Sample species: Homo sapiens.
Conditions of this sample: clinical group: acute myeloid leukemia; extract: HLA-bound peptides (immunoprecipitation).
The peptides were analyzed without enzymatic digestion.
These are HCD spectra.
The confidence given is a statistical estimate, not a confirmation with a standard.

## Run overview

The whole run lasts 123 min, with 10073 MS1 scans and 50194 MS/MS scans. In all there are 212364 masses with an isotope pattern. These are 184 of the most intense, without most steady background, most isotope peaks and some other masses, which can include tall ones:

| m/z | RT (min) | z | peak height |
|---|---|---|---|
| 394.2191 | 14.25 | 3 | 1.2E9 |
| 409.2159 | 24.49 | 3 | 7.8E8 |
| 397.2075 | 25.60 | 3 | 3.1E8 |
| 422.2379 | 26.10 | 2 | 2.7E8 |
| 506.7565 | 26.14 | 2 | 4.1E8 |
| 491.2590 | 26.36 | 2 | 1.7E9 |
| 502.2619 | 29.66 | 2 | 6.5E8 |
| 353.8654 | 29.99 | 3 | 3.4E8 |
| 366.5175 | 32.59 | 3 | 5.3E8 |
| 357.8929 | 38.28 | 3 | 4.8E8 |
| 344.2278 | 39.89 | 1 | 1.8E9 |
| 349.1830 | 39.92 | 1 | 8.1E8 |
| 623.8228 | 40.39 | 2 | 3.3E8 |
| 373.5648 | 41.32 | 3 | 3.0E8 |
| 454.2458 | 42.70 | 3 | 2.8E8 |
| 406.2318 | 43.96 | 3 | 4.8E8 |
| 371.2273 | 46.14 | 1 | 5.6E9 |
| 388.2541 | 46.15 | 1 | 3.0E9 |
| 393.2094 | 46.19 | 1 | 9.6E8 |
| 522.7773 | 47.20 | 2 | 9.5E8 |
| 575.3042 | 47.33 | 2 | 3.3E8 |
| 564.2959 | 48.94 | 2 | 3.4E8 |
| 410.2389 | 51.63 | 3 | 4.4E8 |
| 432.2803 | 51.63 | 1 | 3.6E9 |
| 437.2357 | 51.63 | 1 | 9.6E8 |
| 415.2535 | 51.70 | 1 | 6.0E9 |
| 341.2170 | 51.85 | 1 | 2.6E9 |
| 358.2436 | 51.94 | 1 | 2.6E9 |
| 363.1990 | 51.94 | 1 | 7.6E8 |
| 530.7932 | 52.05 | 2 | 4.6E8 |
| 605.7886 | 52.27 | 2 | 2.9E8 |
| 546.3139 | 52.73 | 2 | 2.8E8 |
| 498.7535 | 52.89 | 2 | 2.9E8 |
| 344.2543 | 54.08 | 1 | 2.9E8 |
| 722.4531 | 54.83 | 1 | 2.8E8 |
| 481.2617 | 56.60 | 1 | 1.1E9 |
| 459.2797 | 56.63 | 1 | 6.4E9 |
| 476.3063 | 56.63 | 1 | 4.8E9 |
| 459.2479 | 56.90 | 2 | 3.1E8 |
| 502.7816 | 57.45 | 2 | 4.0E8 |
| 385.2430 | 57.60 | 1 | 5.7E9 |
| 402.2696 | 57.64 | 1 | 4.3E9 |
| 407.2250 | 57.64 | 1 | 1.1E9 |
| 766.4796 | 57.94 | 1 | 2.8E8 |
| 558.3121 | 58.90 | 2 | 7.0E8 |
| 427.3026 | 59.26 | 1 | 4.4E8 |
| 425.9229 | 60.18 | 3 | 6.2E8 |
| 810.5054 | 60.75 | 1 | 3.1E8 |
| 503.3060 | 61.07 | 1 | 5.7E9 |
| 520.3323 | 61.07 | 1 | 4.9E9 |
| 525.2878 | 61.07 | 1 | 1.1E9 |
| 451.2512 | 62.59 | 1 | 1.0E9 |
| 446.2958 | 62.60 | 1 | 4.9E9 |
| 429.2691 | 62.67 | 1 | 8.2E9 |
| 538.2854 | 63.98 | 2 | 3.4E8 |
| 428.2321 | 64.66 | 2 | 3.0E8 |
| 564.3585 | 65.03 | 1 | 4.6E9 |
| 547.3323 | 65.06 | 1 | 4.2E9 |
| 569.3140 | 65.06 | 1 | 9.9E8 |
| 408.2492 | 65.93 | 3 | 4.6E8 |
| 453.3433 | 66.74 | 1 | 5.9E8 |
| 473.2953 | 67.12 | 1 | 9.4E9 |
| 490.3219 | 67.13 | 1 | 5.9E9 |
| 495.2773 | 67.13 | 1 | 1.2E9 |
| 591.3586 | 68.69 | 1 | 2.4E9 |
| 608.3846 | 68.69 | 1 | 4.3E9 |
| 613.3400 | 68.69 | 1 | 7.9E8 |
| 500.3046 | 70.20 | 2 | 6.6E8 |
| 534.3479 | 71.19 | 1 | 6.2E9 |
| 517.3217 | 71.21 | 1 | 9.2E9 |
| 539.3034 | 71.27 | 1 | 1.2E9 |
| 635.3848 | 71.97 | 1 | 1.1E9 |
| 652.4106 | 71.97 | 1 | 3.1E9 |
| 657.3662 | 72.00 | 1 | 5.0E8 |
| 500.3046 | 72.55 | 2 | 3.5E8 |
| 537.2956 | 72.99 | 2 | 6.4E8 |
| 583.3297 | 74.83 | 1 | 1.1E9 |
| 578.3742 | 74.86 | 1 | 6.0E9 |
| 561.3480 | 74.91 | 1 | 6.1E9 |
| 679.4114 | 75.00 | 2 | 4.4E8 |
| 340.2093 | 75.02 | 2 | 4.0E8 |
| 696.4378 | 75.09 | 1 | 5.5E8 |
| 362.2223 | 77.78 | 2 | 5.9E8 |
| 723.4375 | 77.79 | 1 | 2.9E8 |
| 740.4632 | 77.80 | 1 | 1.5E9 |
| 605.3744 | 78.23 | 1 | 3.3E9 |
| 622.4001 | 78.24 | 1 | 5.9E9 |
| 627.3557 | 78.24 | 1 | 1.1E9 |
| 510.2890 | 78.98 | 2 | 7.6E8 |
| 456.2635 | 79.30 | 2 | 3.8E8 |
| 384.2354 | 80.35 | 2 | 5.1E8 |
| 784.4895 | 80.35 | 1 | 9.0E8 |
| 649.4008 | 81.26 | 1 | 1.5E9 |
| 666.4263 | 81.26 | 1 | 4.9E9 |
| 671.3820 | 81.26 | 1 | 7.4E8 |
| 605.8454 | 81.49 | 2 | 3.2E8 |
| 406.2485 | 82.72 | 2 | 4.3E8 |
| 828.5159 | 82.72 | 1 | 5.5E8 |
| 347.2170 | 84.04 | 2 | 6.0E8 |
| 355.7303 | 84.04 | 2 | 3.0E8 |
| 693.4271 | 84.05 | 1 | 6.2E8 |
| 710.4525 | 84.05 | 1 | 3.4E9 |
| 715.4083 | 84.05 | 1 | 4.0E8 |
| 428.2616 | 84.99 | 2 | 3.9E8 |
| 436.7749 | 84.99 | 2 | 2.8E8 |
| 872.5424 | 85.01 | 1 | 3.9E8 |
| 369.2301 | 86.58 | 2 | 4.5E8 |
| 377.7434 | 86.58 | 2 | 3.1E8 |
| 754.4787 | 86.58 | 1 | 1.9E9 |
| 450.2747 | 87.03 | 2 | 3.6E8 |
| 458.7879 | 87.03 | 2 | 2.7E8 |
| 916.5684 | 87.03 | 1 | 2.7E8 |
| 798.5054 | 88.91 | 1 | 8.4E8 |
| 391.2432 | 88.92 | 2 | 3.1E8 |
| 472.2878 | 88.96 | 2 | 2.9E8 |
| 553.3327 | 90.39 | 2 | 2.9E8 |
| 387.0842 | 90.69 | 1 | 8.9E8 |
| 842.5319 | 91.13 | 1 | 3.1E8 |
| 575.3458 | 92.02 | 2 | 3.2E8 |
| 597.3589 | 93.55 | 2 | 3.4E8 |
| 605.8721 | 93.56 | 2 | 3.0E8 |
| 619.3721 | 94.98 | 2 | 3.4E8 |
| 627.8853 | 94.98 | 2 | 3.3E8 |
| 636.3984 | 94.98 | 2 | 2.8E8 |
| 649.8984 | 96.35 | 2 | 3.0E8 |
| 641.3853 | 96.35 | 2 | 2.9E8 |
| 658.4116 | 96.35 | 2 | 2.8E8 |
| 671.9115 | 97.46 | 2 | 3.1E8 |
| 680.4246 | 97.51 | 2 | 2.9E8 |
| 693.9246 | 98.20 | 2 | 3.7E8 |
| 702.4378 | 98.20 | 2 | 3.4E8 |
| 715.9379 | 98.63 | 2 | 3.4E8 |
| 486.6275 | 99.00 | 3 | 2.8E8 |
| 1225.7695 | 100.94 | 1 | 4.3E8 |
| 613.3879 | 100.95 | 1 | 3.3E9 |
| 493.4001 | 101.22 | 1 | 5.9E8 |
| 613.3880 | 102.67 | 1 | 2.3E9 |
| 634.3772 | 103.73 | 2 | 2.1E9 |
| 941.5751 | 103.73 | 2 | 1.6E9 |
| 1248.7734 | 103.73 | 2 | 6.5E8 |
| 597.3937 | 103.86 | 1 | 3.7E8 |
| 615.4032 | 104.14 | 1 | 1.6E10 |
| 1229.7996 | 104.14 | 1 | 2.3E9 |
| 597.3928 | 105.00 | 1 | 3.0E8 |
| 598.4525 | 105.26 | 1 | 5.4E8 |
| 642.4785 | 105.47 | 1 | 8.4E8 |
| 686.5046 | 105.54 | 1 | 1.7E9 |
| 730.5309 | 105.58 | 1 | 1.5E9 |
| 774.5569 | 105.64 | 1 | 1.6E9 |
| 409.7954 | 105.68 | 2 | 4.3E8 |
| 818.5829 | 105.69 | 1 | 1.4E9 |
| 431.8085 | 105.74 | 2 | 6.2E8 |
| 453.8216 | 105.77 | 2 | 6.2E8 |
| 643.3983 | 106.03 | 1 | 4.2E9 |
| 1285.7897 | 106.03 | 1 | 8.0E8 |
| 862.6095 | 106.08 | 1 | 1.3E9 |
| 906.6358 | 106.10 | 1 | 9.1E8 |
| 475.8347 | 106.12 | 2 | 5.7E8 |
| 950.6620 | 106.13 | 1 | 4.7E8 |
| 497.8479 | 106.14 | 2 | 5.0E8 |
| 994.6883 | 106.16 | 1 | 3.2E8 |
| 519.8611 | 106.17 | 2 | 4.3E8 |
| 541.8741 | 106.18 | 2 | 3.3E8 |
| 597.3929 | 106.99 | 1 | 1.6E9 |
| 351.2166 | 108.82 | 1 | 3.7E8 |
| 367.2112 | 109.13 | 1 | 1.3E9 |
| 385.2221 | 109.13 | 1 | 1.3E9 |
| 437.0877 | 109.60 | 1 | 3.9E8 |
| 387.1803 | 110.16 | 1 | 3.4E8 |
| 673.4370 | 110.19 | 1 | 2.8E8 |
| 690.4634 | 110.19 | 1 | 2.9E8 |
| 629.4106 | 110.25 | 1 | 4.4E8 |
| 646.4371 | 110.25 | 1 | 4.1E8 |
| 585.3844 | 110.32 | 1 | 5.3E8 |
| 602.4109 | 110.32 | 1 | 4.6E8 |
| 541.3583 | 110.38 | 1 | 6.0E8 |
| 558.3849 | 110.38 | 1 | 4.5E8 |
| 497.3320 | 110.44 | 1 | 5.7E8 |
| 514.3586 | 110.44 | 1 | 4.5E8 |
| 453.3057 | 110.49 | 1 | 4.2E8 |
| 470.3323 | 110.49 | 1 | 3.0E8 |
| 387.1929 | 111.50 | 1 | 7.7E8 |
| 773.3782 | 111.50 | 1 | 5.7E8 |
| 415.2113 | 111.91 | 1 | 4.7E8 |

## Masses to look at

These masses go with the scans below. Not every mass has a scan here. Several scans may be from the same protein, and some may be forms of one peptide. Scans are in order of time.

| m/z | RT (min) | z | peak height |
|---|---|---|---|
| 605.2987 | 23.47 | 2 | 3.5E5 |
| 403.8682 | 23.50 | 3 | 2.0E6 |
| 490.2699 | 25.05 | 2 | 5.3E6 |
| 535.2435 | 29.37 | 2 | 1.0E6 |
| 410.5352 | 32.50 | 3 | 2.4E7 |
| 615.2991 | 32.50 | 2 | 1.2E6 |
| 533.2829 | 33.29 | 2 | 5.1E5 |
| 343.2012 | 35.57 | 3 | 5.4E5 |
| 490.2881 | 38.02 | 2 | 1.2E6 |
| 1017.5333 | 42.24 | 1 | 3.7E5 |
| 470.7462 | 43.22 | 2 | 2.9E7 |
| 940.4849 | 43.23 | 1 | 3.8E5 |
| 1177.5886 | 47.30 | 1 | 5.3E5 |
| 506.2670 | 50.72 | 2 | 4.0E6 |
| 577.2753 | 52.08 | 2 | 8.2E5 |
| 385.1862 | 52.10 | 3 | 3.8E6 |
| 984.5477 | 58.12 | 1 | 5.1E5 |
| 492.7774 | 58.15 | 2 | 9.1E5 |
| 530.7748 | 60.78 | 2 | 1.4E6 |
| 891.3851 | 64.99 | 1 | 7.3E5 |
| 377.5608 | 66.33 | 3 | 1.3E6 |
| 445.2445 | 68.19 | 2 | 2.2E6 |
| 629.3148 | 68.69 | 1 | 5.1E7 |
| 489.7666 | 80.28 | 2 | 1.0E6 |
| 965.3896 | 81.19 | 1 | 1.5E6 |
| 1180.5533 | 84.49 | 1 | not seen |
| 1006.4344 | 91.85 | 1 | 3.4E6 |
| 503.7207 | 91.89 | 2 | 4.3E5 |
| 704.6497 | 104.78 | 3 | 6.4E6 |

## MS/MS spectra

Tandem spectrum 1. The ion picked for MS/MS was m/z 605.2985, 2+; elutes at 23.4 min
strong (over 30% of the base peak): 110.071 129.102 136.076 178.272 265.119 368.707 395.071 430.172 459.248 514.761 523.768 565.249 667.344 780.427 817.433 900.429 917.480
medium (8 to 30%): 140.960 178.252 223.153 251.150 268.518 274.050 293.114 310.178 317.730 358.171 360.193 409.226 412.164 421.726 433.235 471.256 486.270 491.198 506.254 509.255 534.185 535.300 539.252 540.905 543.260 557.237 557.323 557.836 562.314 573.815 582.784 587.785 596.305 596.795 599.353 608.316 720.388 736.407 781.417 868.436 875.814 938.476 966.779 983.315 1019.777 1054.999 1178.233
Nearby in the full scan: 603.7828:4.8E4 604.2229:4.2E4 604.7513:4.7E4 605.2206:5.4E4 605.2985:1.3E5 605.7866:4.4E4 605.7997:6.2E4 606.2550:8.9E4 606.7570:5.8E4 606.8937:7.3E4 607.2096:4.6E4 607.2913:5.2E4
Best match: YEHIKNDKY, 99%
Peak labels:
- 110.071: immonium H
- 136.076: immonium Y
- 251.150: internal HI
- 265.119: a2
- 293.114: b2
- 310.178: y2
- 358.171: internal KND
- 412.164: b3-H2O
- 430.172: b3
- 459.248: y7^2+
- 471.256: internal IKND
- 486.270: internal KNDK
- 506.254: b8-NH3^2+
- 514.761: b8^2+
- 523.768: y8^2+
- 539.252: y4
- 543.260: b4
- 596.305: parent-H2O^2+
- 596.795: parent-NH3^2+
- 667.344: y5
- 780.427: y6
- 900.429: b7
- 917.480: y7

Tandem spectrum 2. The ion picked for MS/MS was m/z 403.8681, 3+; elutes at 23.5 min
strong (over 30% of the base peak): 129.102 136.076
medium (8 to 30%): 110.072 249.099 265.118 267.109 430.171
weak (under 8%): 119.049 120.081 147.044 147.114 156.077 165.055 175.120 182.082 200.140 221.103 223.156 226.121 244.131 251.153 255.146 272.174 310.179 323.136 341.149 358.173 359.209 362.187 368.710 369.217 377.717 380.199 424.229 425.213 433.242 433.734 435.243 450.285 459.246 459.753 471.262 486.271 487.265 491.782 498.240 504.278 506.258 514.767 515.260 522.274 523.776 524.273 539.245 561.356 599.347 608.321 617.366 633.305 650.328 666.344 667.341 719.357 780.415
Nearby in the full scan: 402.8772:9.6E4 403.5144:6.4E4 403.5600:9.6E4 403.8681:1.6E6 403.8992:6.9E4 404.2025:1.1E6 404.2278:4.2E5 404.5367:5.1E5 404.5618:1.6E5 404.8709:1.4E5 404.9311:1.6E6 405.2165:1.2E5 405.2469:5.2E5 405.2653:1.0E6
The same neutral mass as scan 1, at another charge and at about the same time. The peaks in common include that scan's b3, b8^2+, y2, y4, y5, y6, y7^2+ and y8^2+.
Best match: YEHIKNDKY, 99%
Peak labels:
- 110.072: immonium H
- 136.076: immonium Y
- 182.082: y1
- 223.156: internal HI-CO
- 244.131: internal DK
- 249.099: internal EH-H2O
- 251.153: internal HI
- 265.118: a2
- 267.109: internal EH
- 310.179: y2
- 358.173: internal KND
- 430.171: b3
- 459.246: y7^2+
- 486.271: internal KNDK
- 506.258: b8-NH3^2+
- 514.767: b8^2+
- 515.260: y8-NH3^2+
- 523.776: y8^2+
- 524.273: y8^2+ isotope
- 539.245: y4
- 667.341: y5
- 780.415: y6

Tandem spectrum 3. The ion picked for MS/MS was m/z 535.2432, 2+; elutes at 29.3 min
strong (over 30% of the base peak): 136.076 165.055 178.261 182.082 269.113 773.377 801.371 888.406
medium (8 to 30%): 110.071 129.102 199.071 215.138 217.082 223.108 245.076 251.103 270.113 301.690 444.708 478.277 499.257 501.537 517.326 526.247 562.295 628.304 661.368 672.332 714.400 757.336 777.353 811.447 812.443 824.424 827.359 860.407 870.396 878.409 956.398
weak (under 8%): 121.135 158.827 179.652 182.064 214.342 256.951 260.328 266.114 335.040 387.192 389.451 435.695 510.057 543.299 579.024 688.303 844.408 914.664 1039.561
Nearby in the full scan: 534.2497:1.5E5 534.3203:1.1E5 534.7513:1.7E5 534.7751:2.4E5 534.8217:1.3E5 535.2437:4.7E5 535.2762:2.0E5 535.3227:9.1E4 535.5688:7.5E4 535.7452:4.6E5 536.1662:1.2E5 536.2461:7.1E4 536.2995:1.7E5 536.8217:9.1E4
Best match: IERDGTESY, 90%
Peak labels:
- 136.076: immonium Y
- 182.082: y1
- 199.071: internal ES-H2O
- 215.138: a2
- 217.082: internal ES
- 251.103: y2-H2O
- 269.113: y2
- 444.708: b8^2+
- 672.332: b6
- 773.377: a7
- 801.371: b7
- 827.359: y7
- 860.407: a8
- 870.396: b8-H2O
- 888.406: b8
- 956.398: y8

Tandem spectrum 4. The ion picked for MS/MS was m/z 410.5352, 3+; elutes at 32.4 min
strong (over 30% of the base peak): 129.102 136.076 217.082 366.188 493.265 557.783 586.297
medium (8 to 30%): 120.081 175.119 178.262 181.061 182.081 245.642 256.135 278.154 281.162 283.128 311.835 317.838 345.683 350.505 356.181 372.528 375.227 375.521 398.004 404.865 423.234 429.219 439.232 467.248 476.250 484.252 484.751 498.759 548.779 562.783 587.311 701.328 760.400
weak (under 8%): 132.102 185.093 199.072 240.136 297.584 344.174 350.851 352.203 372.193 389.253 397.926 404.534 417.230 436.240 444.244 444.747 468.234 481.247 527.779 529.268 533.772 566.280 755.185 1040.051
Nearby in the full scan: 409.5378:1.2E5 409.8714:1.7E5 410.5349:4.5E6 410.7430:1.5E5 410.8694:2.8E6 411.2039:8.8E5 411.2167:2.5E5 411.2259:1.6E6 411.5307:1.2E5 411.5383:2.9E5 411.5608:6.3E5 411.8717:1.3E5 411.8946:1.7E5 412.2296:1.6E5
Best match: DEKRDFRTY, 99%
Peak labels:
- 120.081: immonium F
- 136.076: immonium Y
- 182.081: y1
- 217.082: a2
- 256.135: b4-H2O^2+
- 283.128: y2
- 372.193: y8^3+
- 404.534: parent-H2O^3+
- 404.865: parent-NH3^3+
- 429.219: y6^2+
- 439.232: y3
- 484.252: y7-H2O^2+
- 484.751: y7-NH3^2+
- 493.265: y7^2+
- 529.268: b4
- 548.779: y8-H2O^2+
- 557.783: y8^2+
- 586.297: y4
- 701.328: y5

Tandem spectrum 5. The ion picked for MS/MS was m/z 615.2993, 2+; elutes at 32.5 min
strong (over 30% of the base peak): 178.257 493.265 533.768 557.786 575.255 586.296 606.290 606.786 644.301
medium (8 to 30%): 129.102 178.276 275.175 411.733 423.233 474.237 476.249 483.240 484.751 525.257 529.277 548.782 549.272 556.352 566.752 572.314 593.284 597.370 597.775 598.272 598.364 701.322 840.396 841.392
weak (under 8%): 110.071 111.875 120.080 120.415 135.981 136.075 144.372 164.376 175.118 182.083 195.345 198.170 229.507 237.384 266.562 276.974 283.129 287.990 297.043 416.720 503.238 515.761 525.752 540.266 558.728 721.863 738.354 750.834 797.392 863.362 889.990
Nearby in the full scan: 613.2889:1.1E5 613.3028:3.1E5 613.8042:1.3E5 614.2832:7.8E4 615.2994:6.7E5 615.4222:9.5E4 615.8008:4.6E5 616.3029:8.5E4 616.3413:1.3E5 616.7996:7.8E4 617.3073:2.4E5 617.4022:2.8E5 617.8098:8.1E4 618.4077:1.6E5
The same neutral mass as scan 4, at another charge and at about the same time. Recurring here: scan 4's b4, y1, y2, y4, y5, y7^2+ and y8^2+.
Best match: DEKRDFRTY, 99%
Peak labels:
- 120.080: immonium F
- 136.075: immonium Y
- 182.083: y1
- 283.129: y2
- 474.237: b7^2+
- 484.751: y7-NH3^2+
- 493.265: y7^2+
- 515.761: b8-H2O^2+
- 529.277: b4
- 548.782: y8-H2O^2+
- 549.272: y8-NH3^2+
- 557.786: y8^2+
- 586.296: y4
- 606.290: parent-H2O^2+
- 606.786: parent-NH3^2+
- 644.301: b5
- 701.322: y5
- 840.396: y6-NH3
- 841.392: y6-NH3 isotope

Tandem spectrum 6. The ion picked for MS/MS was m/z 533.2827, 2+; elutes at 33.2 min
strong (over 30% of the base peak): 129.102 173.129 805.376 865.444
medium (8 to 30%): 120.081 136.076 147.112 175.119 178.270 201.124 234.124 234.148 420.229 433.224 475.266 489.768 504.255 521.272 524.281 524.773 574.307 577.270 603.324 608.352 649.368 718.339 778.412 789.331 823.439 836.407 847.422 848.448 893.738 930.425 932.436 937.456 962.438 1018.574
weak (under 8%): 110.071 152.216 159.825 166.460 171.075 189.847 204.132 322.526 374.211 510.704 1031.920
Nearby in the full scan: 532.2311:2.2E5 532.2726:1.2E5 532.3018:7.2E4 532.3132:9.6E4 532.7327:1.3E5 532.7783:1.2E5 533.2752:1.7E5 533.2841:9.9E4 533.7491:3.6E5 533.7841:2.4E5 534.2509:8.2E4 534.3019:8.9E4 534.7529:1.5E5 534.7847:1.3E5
Best match: SLSEKTWSK, 99%
Peak labels:
- 129.102: y1-H2O
- 147.112: y1
- 173.129: a2
- 201.124: b2
- 234.148: y2
- 420.229: y3
- 433.224: y7^2+
- 489.768: y8^2+
- 521.272: y4
- 524.281: parent-H2O^2+
- 524.773: parent-NH3^2+
- 649.368: y5
- 778.412: y6
- 847.422: y7-H2O
- 865.444: y7

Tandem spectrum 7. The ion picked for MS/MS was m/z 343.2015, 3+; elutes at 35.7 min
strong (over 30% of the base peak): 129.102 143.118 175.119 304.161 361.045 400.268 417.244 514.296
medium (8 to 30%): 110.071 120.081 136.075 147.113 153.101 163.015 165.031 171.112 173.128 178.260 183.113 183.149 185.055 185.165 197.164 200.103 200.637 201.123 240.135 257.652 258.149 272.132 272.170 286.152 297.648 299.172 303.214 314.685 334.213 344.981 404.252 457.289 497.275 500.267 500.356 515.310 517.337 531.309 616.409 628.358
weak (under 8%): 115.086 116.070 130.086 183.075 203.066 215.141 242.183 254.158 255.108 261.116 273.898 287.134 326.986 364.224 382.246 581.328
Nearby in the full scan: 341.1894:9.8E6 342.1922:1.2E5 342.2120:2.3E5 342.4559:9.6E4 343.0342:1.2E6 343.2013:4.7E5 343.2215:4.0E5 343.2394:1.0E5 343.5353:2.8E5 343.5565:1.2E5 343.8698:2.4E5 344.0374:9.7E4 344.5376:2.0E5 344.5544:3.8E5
Best match: KIASNPLER, 99%
Peak labels:
- 175.119: y1
- 242.183: b2
- 257.652: b5^2+
- 286.152: y2-H2O
- 287.134: y2-NH3
- 304.161: y2
- 382.246: b4-H2O
- 417.244: y3
- 497.275: b5-NH3
- 514.296: b5

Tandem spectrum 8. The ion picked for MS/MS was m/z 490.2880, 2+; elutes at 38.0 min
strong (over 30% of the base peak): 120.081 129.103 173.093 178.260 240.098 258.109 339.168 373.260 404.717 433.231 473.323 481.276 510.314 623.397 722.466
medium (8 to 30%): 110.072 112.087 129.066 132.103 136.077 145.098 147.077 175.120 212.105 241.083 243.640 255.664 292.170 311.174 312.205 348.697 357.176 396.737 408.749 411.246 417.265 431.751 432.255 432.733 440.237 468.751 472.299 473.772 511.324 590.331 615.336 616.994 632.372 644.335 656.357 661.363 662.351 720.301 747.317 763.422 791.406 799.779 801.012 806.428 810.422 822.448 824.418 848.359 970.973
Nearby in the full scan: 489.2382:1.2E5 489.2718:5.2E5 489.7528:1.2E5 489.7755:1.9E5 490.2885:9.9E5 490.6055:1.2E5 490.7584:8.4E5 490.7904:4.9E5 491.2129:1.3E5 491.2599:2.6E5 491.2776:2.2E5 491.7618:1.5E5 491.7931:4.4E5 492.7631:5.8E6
Best match: EQVLHRVV, 99%
Peak labels:
- 110.072: immonium H
- 112.087: immonium R-NH3
- 240.098: b2-H2O
- 241.083: b2-NH3
- 255.664: y4^2+
- 258.109: b2
- 312.205: y5^2+
- 339.168: b3-H2O
- 357.176: b3
- 373.260: y3
- 431.751: b7^2+
- 481.276: parent-H2O^2+
- 510.314: y4
- 623.397: y5
- 722.466: y6
- 763.422: b6

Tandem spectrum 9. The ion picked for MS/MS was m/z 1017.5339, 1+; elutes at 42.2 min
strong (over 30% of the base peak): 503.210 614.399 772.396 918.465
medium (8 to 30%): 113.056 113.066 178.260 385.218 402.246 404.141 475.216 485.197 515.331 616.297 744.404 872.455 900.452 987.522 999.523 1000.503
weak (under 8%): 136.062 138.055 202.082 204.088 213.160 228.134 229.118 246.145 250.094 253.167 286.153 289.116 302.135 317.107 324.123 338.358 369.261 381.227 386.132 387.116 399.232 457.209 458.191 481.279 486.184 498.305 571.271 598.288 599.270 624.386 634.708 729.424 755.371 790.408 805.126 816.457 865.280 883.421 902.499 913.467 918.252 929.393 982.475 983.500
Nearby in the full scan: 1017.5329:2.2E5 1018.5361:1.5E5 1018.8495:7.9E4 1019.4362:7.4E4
Best match: SNSDVIRQV, 99%
Peak labels:
- 202.082: b2
- 213.160: internal VI
- 228.134: y2-H2O
- 246.145: y2
- 289.116: b3
- 302.135: internal SDV
- 317.107: internal NSD
- 369.261: internal VIR
- 386.132: b4-H2O
- 387.116: b4-NH3
- 402.246: y3
- 404.141: b4
- 475.216: a5
- 485.197: b5-H2O
- 486.184: b5-NH3
- 498.305: y4-NH3
- 503.210: b5
- 515.331: y4
- 598.288: b6-H2O
- 599.270: b6-NH3
- 614.399: y5
- 616.297: b6
- 729.424: y6
- 744.404: a7
- 755.371: b7-NH3
- 772.396: b7
- 816.457: y7
- 872.455: a8
- 883.421: b8-NH3
- 900.452: b8
- 913.467: y8-NH3
- 999.523: parent-H2O
- 1000.503: parent-NH3

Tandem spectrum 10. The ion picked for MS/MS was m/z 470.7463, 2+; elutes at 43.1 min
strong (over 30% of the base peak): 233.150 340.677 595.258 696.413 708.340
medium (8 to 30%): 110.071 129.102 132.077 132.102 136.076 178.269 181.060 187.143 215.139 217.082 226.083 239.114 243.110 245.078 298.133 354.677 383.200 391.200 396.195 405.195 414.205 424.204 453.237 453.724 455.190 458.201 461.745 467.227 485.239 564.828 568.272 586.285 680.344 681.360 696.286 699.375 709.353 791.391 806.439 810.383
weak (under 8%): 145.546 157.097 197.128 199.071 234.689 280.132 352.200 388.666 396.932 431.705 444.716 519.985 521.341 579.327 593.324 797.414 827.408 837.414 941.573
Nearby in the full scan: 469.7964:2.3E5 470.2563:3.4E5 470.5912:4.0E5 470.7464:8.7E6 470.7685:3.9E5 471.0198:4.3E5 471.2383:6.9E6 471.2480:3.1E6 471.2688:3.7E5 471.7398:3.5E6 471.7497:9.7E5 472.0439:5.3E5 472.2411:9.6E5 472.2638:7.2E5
Best match: DEGRHLTL, 95%
Peak labels:
- 110.071: immonium H
- 132.102: y1
- 215.139: y2-H2O
- 217.082: a2
- 233.150: y2
- 245.078: b2
- 298.133: b5^2+
- 352.200: internal HLT
- 354.677: b6^2+
- 396.195: b7-H2O^2+
- 405.195: b7^2+
- 458.201: b4
- 461.745: parent-H2O^2+
- 595.258: b5
- 680.344: a6
- 696.413: y6
- 708.340: b6
- 791.391: b7-H2O

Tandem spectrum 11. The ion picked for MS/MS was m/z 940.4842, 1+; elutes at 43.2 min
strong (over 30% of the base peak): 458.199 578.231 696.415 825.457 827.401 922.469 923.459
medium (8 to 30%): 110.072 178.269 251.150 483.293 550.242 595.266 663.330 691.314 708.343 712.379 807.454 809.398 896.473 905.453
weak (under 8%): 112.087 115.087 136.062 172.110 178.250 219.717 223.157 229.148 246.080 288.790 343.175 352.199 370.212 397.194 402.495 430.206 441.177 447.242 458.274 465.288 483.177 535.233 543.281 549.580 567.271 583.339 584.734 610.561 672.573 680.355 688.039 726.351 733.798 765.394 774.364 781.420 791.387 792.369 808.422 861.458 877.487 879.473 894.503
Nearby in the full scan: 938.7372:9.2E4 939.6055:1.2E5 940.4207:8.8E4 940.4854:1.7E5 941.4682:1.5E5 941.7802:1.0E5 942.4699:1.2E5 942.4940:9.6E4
Same neutral mass as scan 10, at another charge and at about the same time. Recurring here: scan 10's b4, b6 and y6.
Best match: DEGRHLTL, 99%
Peak labels:
- 110.072: immonium H
- 112.087: immonium R-NH3
- 223.157: internal HL-CO
- 251.150: internal HL
- 343.175: internal EGR
- 352.199: internal HLT
- 430.206: a4
- 441.177: b4-NH3
- 458.199: b4
- 465.288: y4-H2O
- 483.293: y4
- 578.231: b5-NH3
- 691.314: b6-NH3
- 696.415: y6
- 708.343: b6
- 791.387: b7-H2O
- 792.369: b7-NH3
- 807.454: y7-H2O
- 809.398: b7
- 825.457: y7
- 922.469: parent-H2O
- 923.459: parent-NH3

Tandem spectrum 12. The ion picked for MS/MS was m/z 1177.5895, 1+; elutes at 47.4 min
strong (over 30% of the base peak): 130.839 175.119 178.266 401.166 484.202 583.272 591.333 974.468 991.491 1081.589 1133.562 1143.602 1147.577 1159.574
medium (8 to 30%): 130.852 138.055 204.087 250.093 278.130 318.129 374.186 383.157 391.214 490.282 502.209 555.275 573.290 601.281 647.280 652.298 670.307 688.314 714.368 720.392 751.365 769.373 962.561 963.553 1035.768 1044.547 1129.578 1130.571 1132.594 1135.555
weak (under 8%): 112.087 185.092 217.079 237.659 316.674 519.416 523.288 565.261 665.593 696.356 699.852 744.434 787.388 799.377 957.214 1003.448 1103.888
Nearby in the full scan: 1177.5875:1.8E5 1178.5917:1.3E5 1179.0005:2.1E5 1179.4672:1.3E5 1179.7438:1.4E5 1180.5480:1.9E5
Best match: SVPSSETVICR, 99%
Peak labels:
- 112.087: immonium R-NH3
- 175.119: y1
- 278.130: y2
- 318.129: internal SET
- 391.214: y3
- 401.166: internal PSSE
- 490.282: y4
- 591.333: y5
- 601.281: internal PSSETV
- 670.307: b7-H2O
- 688.314: b7
- 769.373: b8-H2O
- 787.388: b8
- 974.468: y9-NH3
- 991.491: y9
- 1159.574: parent-H2O

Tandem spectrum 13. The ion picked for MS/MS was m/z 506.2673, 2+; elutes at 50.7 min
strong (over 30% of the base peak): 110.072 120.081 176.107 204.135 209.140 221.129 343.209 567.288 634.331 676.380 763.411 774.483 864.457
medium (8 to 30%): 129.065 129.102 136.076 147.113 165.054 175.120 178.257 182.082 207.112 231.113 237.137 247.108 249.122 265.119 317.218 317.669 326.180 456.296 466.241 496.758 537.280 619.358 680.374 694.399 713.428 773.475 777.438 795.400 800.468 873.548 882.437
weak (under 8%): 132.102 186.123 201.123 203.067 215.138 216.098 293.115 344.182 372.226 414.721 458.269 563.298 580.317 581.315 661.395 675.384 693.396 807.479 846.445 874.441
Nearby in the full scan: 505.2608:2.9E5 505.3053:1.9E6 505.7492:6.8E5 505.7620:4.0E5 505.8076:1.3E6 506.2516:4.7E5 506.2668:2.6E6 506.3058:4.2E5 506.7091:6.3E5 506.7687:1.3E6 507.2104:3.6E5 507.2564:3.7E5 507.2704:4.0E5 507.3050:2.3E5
Best match: FTSGYIPAR, 99%
Peak labels:
- 120.081: immonium F
- 136.076: immonium Y
- 175.120: y1
- 221.129: a2
- 231.113: b2-H2O
- 249.122: b2
- 326.180: y3-NH3
- 343.209: y3
- 456.296: y4
- 619.358: y5
- 676.380: y6
- 763.411: y7
- 846.445: y8-H2O
- 864.457: y8

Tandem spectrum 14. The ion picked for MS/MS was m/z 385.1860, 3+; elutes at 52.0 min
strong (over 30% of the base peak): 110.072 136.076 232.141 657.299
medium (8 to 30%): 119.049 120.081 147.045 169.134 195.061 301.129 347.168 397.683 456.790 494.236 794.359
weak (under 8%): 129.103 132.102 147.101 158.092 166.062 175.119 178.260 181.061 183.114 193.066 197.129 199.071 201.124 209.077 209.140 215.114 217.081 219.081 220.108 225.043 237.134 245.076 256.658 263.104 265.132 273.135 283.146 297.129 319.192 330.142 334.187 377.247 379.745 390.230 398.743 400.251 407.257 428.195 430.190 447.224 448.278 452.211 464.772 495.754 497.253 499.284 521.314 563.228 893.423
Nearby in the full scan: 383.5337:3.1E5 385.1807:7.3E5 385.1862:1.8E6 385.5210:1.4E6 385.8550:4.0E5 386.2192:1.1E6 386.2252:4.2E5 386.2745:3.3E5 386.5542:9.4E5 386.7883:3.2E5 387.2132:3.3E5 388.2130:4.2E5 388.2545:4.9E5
Best match: YPVHYFDGR, 99%
Peak labels:
- 110.072: immonium H
- 120.081: immonium F
- 136.076: immonium Y
- 158.092: y1-NH3
- 169.134: internal PV-CO
- 175.119: y1
- 197.129: internal PV
- 209.140: internal VH-CO
- 215.114: y2-NH3
- 232.141: y2
- 237.134: internal VH
- 263.104: internal FD
- 273.135: internal HY-CO
- 301.129: internal HY
- 330.142: y3-NH3
- 334.187: internal PVH
- 347.168: y3
- 397.683: y6^2+
- 494.236: y4
- 497.253: b4
- 563.228: internal HYFD
- 657.299: y5
- 794.359: y6
- 893.423: y7

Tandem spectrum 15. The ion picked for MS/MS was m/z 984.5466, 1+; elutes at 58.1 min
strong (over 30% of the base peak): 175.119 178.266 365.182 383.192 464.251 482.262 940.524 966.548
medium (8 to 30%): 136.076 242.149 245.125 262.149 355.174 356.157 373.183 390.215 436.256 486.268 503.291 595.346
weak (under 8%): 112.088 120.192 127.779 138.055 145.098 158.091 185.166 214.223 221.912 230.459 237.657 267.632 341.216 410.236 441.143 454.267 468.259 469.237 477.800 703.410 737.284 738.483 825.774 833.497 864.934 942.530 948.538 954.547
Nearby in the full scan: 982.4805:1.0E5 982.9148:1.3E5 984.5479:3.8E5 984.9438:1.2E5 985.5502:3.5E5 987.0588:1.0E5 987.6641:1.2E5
Best match: [Gln->pyro-Glu]-QVATVIQSR, 99%
Peak labels:
- 112.088: immonium R-NH3
- 175.119: y1
- 242.149: internal IQ
- 262.149: y2
- 341.216: internal VIQ
- 365.182: b4-H2O
- 383.192: b4
- 390.215: y3
- 454.267: a5
- 464.251: b5-H2O
- 482.262: b5
- 486.268: y4-NH3
- 503.291: y4
- 595.346: b6
- 703.410: y6
- 966.548: parent-H2O

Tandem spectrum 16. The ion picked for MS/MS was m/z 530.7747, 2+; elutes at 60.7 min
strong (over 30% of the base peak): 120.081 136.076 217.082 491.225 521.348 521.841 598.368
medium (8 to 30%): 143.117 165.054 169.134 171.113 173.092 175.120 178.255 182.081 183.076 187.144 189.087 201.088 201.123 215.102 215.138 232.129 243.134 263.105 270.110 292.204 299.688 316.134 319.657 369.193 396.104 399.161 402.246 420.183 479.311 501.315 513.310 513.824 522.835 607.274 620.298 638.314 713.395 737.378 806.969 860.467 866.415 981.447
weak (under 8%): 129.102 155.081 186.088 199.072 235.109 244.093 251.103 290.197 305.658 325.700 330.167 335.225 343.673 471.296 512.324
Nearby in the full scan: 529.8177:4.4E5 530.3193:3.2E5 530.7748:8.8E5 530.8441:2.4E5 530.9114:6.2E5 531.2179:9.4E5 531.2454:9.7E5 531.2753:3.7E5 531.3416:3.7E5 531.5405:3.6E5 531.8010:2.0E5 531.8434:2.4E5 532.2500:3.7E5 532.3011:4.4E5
Best match: EAFDPVLNR, 99%
Peak labels:
- 120.081: immonium F
- 173.092: a2
- 175.120: y1
- 183.076: b2-H2O
- 201.088: b2
- 299.688: y5^2+
- 402.246: y3
- 501.315: y4
- 598.368: y5
- 713.395: y6
- 860.467: y7

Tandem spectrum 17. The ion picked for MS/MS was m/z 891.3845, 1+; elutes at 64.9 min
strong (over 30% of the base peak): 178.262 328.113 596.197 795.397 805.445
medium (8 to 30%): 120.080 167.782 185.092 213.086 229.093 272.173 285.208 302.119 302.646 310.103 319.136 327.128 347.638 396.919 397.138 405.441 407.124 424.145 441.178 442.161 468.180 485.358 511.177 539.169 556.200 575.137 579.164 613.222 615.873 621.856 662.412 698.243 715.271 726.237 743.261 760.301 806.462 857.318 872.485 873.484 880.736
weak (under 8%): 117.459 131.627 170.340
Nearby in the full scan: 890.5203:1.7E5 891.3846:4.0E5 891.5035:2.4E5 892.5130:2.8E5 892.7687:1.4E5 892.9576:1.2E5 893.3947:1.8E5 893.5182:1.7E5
Best match: DPDNNGFI, 98%
Peak labels:
- 120.080: immonium F
- 185.092: a2
- 213.086: b2
- 327.128: internal PDN
- 328.113: b3
- 424.145: b4-H2O
- 442.161: b4
- 539.169: b5-NH3
- 556.200: b5
- 596.197: b6-NH3
- 613.222: b6
- 743.261: b7-NH3
- 760.301: b7

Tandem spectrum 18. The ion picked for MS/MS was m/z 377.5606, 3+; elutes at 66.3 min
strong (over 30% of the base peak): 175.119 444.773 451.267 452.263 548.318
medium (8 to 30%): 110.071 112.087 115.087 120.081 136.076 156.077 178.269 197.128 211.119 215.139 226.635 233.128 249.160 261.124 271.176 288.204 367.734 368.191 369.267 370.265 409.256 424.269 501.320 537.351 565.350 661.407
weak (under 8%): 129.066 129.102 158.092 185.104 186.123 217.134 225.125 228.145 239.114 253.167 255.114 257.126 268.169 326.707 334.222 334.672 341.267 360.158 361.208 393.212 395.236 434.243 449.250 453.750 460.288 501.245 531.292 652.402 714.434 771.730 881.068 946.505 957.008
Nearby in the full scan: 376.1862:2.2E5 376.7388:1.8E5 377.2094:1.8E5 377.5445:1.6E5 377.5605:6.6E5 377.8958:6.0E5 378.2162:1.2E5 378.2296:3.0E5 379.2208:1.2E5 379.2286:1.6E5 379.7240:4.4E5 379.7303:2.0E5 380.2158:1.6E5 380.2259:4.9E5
Best match: ELARLPYLR, 99%
Peak labels:
- 112.087: immonium R-NH3
- 136.076: immonium Y
- 158.092: y1-NH3
- 175.119: y1
- 215.139: a2
- 225.125: b2-H2O
- 226.635: b4-H2O^2+
- 228.145: internal AR
- 233.128: internal PY-CO
- 261.124: internal PY
- 271.176: y2-NH3
- 288.204: y2
- 409.256: y6^2+
- 434.243: y3-NH3
- 444.773: y7^2+
- 451.267: y3
- 452.263: b4-H2O
- 501.320: y8^2+
- 531.292: y4-NH3
- 548.318: y4
- 565.350: b5-H2O
- 661.407: y5

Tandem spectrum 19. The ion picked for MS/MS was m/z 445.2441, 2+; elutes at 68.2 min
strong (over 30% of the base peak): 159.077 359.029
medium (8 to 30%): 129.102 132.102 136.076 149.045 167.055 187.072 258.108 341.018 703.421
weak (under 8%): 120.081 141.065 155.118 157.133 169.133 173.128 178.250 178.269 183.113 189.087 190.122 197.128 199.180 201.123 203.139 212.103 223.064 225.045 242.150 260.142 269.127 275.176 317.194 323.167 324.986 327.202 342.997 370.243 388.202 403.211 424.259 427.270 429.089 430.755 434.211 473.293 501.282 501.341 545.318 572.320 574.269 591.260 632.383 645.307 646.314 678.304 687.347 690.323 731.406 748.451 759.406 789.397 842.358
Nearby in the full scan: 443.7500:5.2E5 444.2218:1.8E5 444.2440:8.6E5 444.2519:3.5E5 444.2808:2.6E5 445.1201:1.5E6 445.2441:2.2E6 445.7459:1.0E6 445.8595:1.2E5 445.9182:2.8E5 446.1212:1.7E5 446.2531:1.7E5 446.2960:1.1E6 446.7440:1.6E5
Best match: DAAMKGLAL, 99%
Peak labels:
- 132.102: y1
- 159.077: a2
- 187.072: b2
- 203.139: y2
- 242.150: internal GLA
- 258.108: b3
- 370.243: internal KGLA
- 388.202: internal AMKG
- 501.341: y5
- 574.269: b6
- 632.383: y6
- 687.347: b7
- 703.421: y7

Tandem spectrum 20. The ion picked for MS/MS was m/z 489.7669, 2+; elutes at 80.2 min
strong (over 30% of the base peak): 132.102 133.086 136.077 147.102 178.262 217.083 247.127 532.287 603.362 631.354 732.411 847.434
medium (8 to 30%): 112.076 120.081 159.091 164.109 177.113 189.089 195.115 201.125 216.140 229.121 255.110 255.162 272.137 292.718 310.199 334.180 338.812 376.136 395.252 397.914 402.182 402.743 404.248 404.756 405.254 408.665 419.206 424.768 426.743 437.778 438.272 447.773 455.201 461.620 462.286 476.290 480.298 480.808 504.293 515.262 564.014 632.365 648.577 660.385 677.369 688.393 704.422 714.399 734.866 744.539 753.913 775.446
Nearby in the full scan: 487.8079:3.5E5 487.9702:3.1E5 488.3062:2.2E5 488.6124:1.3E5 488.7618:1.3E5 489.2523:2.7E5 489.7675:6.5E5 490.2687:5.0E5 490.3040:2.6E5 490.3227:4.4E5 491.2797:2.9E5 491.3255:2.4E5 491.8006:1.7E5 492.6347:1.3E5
Best match: DRFIVTDL, 99%
Peak labels:
- 120.081: immonium F
- 132.102: y1
- 229.121: y2-H2O
- 247.127: y2
- 255.110: b2-NH3
- 272.137: b2
- 402.182: b3-NH3
- 419.206: b3
- 504.293: a4
- 515.262: b4-NH3
- 532.287: b4
- 603.362: a5
- 631.354: b5
- 714.399: b6-H2O
- 732.411: b6
- 847.434: b7

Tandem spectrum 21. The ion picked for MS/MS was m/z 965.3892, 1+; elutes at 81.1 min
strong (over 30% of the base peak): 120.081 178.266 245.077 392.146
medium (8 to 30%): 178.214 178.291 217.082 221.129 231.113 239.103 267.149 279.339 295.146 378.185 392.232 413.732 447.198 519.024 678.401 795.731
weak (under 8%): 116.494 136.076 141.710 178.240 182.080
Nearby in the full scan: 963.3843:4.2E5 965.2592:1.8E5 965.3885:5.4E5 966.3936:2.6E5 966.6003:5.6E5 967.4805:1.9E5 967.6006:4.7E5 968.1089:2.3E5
Best match: DEFFTSGY, 98%
Peak labels:
- 120.081: immonium F
- 136.076: immonium Y
- 182.080: y1
- 217.082: a2
- 239.103: y2
- 245.077: b2
- 267.149: internal FF-CO
- 295.146: internal FF
- 392.146: b3

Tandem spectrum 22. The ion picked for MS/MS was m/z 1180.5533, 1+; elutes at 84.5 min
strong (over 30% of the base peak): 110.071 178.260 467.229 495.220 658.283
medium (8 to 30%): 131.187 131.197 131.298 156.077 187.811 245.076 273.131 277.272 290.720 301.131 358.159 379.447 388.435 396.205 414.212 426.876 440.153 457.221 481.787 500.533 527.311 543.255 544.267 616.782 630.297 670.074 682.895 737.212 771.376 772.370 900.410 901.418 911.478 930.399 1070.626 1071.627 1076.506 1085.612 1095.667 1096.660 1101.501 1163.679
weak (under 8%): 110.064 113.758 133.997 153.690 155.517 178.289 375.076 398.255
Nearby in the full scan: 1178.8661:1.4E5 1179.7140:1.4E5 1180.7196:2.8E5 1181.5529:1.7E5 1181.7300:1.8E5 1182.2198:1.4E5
Best match: DELHYLEVY, 99%
Peak labels:
- 110.071: immonium H
- 245.076: b2
- 358.159: b3
- 414.212: internal LHY
- 495.220: b4
- 543.255: internal ELHY
- 658.283: b5
- 771.376: b6
- 900.410: b7

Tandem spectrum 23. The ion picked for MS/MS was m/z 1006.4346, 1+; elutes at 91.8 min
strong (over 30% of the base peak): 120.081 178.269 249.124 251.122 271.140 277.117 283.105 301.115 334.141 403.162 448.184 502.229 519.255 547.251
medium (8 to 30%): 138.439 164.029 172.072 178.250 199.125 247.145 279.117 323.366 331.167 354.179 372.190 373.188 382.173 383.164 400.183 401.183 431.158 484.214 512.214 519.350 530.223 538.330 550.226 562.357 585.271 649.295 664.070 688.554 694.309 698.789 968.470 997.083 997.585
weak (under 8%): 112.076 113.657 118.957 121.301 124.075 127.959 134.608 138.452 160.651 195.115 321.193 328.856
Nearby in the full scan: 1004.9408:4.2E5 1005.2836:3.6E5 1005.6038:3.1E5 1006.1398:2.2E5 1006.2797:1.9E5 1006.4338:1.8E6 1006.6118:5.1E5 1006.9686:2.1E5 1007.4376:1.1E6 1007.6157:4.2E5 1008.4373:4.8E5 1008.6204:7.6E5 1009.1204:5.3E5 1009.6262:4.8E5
Best match: FEGNVFMY, 95%
Peak labels:
- 120.081: immonium F
- 249.124: a2
- 271.140: internal GNV
- 277.117: b2
- 283.105: internal EGN-H2O
- 301.115: internal EGN
- 334.141: b3
- 400.183: internal EGNV
- 431.158: b4-NH3
- 448.184: b4
- 519.255: a5
- 530.223: b5-NH3
- 547.251: b5
- 694.309: b6

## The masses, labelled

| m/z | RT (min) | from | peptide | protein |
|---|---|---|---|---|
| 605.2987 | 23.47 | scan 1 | YEHIKNDKY | MARCHF6 |
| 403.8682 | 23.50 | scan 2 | YEHIKNDKY | MARCHF6 |
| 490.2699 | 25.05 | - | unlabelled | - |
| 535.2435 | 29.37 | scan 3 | IERDGTESY | PLK1 |
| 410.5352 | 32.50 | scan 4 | DEKRDFRTY | PLK1 |
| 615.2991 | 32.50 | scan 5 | DEKRDFRTY | PLK1 |
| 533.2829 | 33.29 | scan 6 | SLSEKTWSK | RNF10 |
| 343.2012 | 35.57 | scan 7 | KIASNPLER | TASOR |
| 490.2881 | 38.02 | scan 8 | EQVLHRVV | RNF10 |
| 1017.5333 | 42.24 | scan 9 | SNSDVIRQV | UCHL5 |
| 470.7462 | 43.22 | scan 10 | DEGRHLTL | RC3H2 |
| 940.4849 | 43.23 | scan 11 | DEGRHLTL | RC3H2 |
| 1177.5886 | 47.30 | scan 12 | SVPSSETVICR | KLF10 |
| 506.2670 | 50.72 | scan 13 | FTSGYIPAR | PLK1 |
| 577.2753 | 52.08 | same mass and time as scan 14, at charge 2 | YPVHYFDGR | TMEM30A |
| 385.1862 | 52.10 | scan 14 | YPVHYFDGR | TMEM30A |
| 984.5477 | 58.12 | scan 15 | [Gln->pyro-Glu]-QVATVIQSR | VPS35 |
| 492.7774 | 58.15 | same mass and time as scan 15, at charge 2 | [Gln->pyro-Glu]-QVATVIQSR | VPS35 |
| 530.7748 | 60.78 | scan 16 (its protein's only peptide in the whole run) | EAFDPVLNR | KLHL8 (rests on one peptide) |
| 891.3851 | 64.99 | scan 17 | DPDNNGFI | TMEM30A |
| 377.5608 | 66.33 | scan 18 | ELARLPYLR | PLK1 |
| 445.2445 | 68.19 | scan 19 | DAAMKGLAL | UCHL5 |
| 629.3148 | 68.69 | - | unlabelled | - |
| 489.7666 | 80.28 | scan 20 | DRFIVTDL | RC3H2 |
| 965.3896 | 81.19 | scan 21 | DEFFTSGY | PLK1 |
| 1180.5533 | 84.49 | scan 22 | DELHYLEVY | VPS35 |
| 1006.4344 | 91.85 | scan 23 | FEGNVFMY | TMEM30A |
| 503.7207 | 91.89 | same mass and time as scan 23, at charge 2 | FEGNVFMY | TMEM30A |
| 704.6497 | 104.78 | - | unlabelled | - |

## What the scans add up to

- Scans 3, 4, 5, 13, 18 and 21: 5 peptides of Serine/threonine-protein kinase PLK1 (PLK1, P53350). These scans cover residues 302-313, 454-462, 504-512 and 554-562 of its 603 residues.
- Scans 6 and 8: 2 peptides of E3 ubiquitin-protein ligase RNF10 (RNF10, Q8N5U6). These scans cover residues 254-262 and 338-345 of its 811 residues.
- Scans 9 and 19: 2 peptides of Ubiquitin carboxyl-terminal hydrolase isozyme L5 (UCHL5, Q9Y5K5). These scans cover residues 122-139 of its 329 residues.
- Scans 10, 11 and 20: 2 peptides of Roquin-2 (RC3H2, Q9HBD1). These scans cover residues 968-975 and 1019-1026 of its 1191 residues.
- Scans 14, 17 and 23: 3 peptides of Cell cycle control protein 50A (TMEM30A, Q9NV96). These scans cover residues 114-121, 246-253 and 299-307 of its 361 residues.
- Scans 15 and 22: 2 peptides of Vacuolar protein sorting-associated protein 35 (VPS35, Q96QK1). These scans cover residues 72-80 and 331-339 of its 796 residues.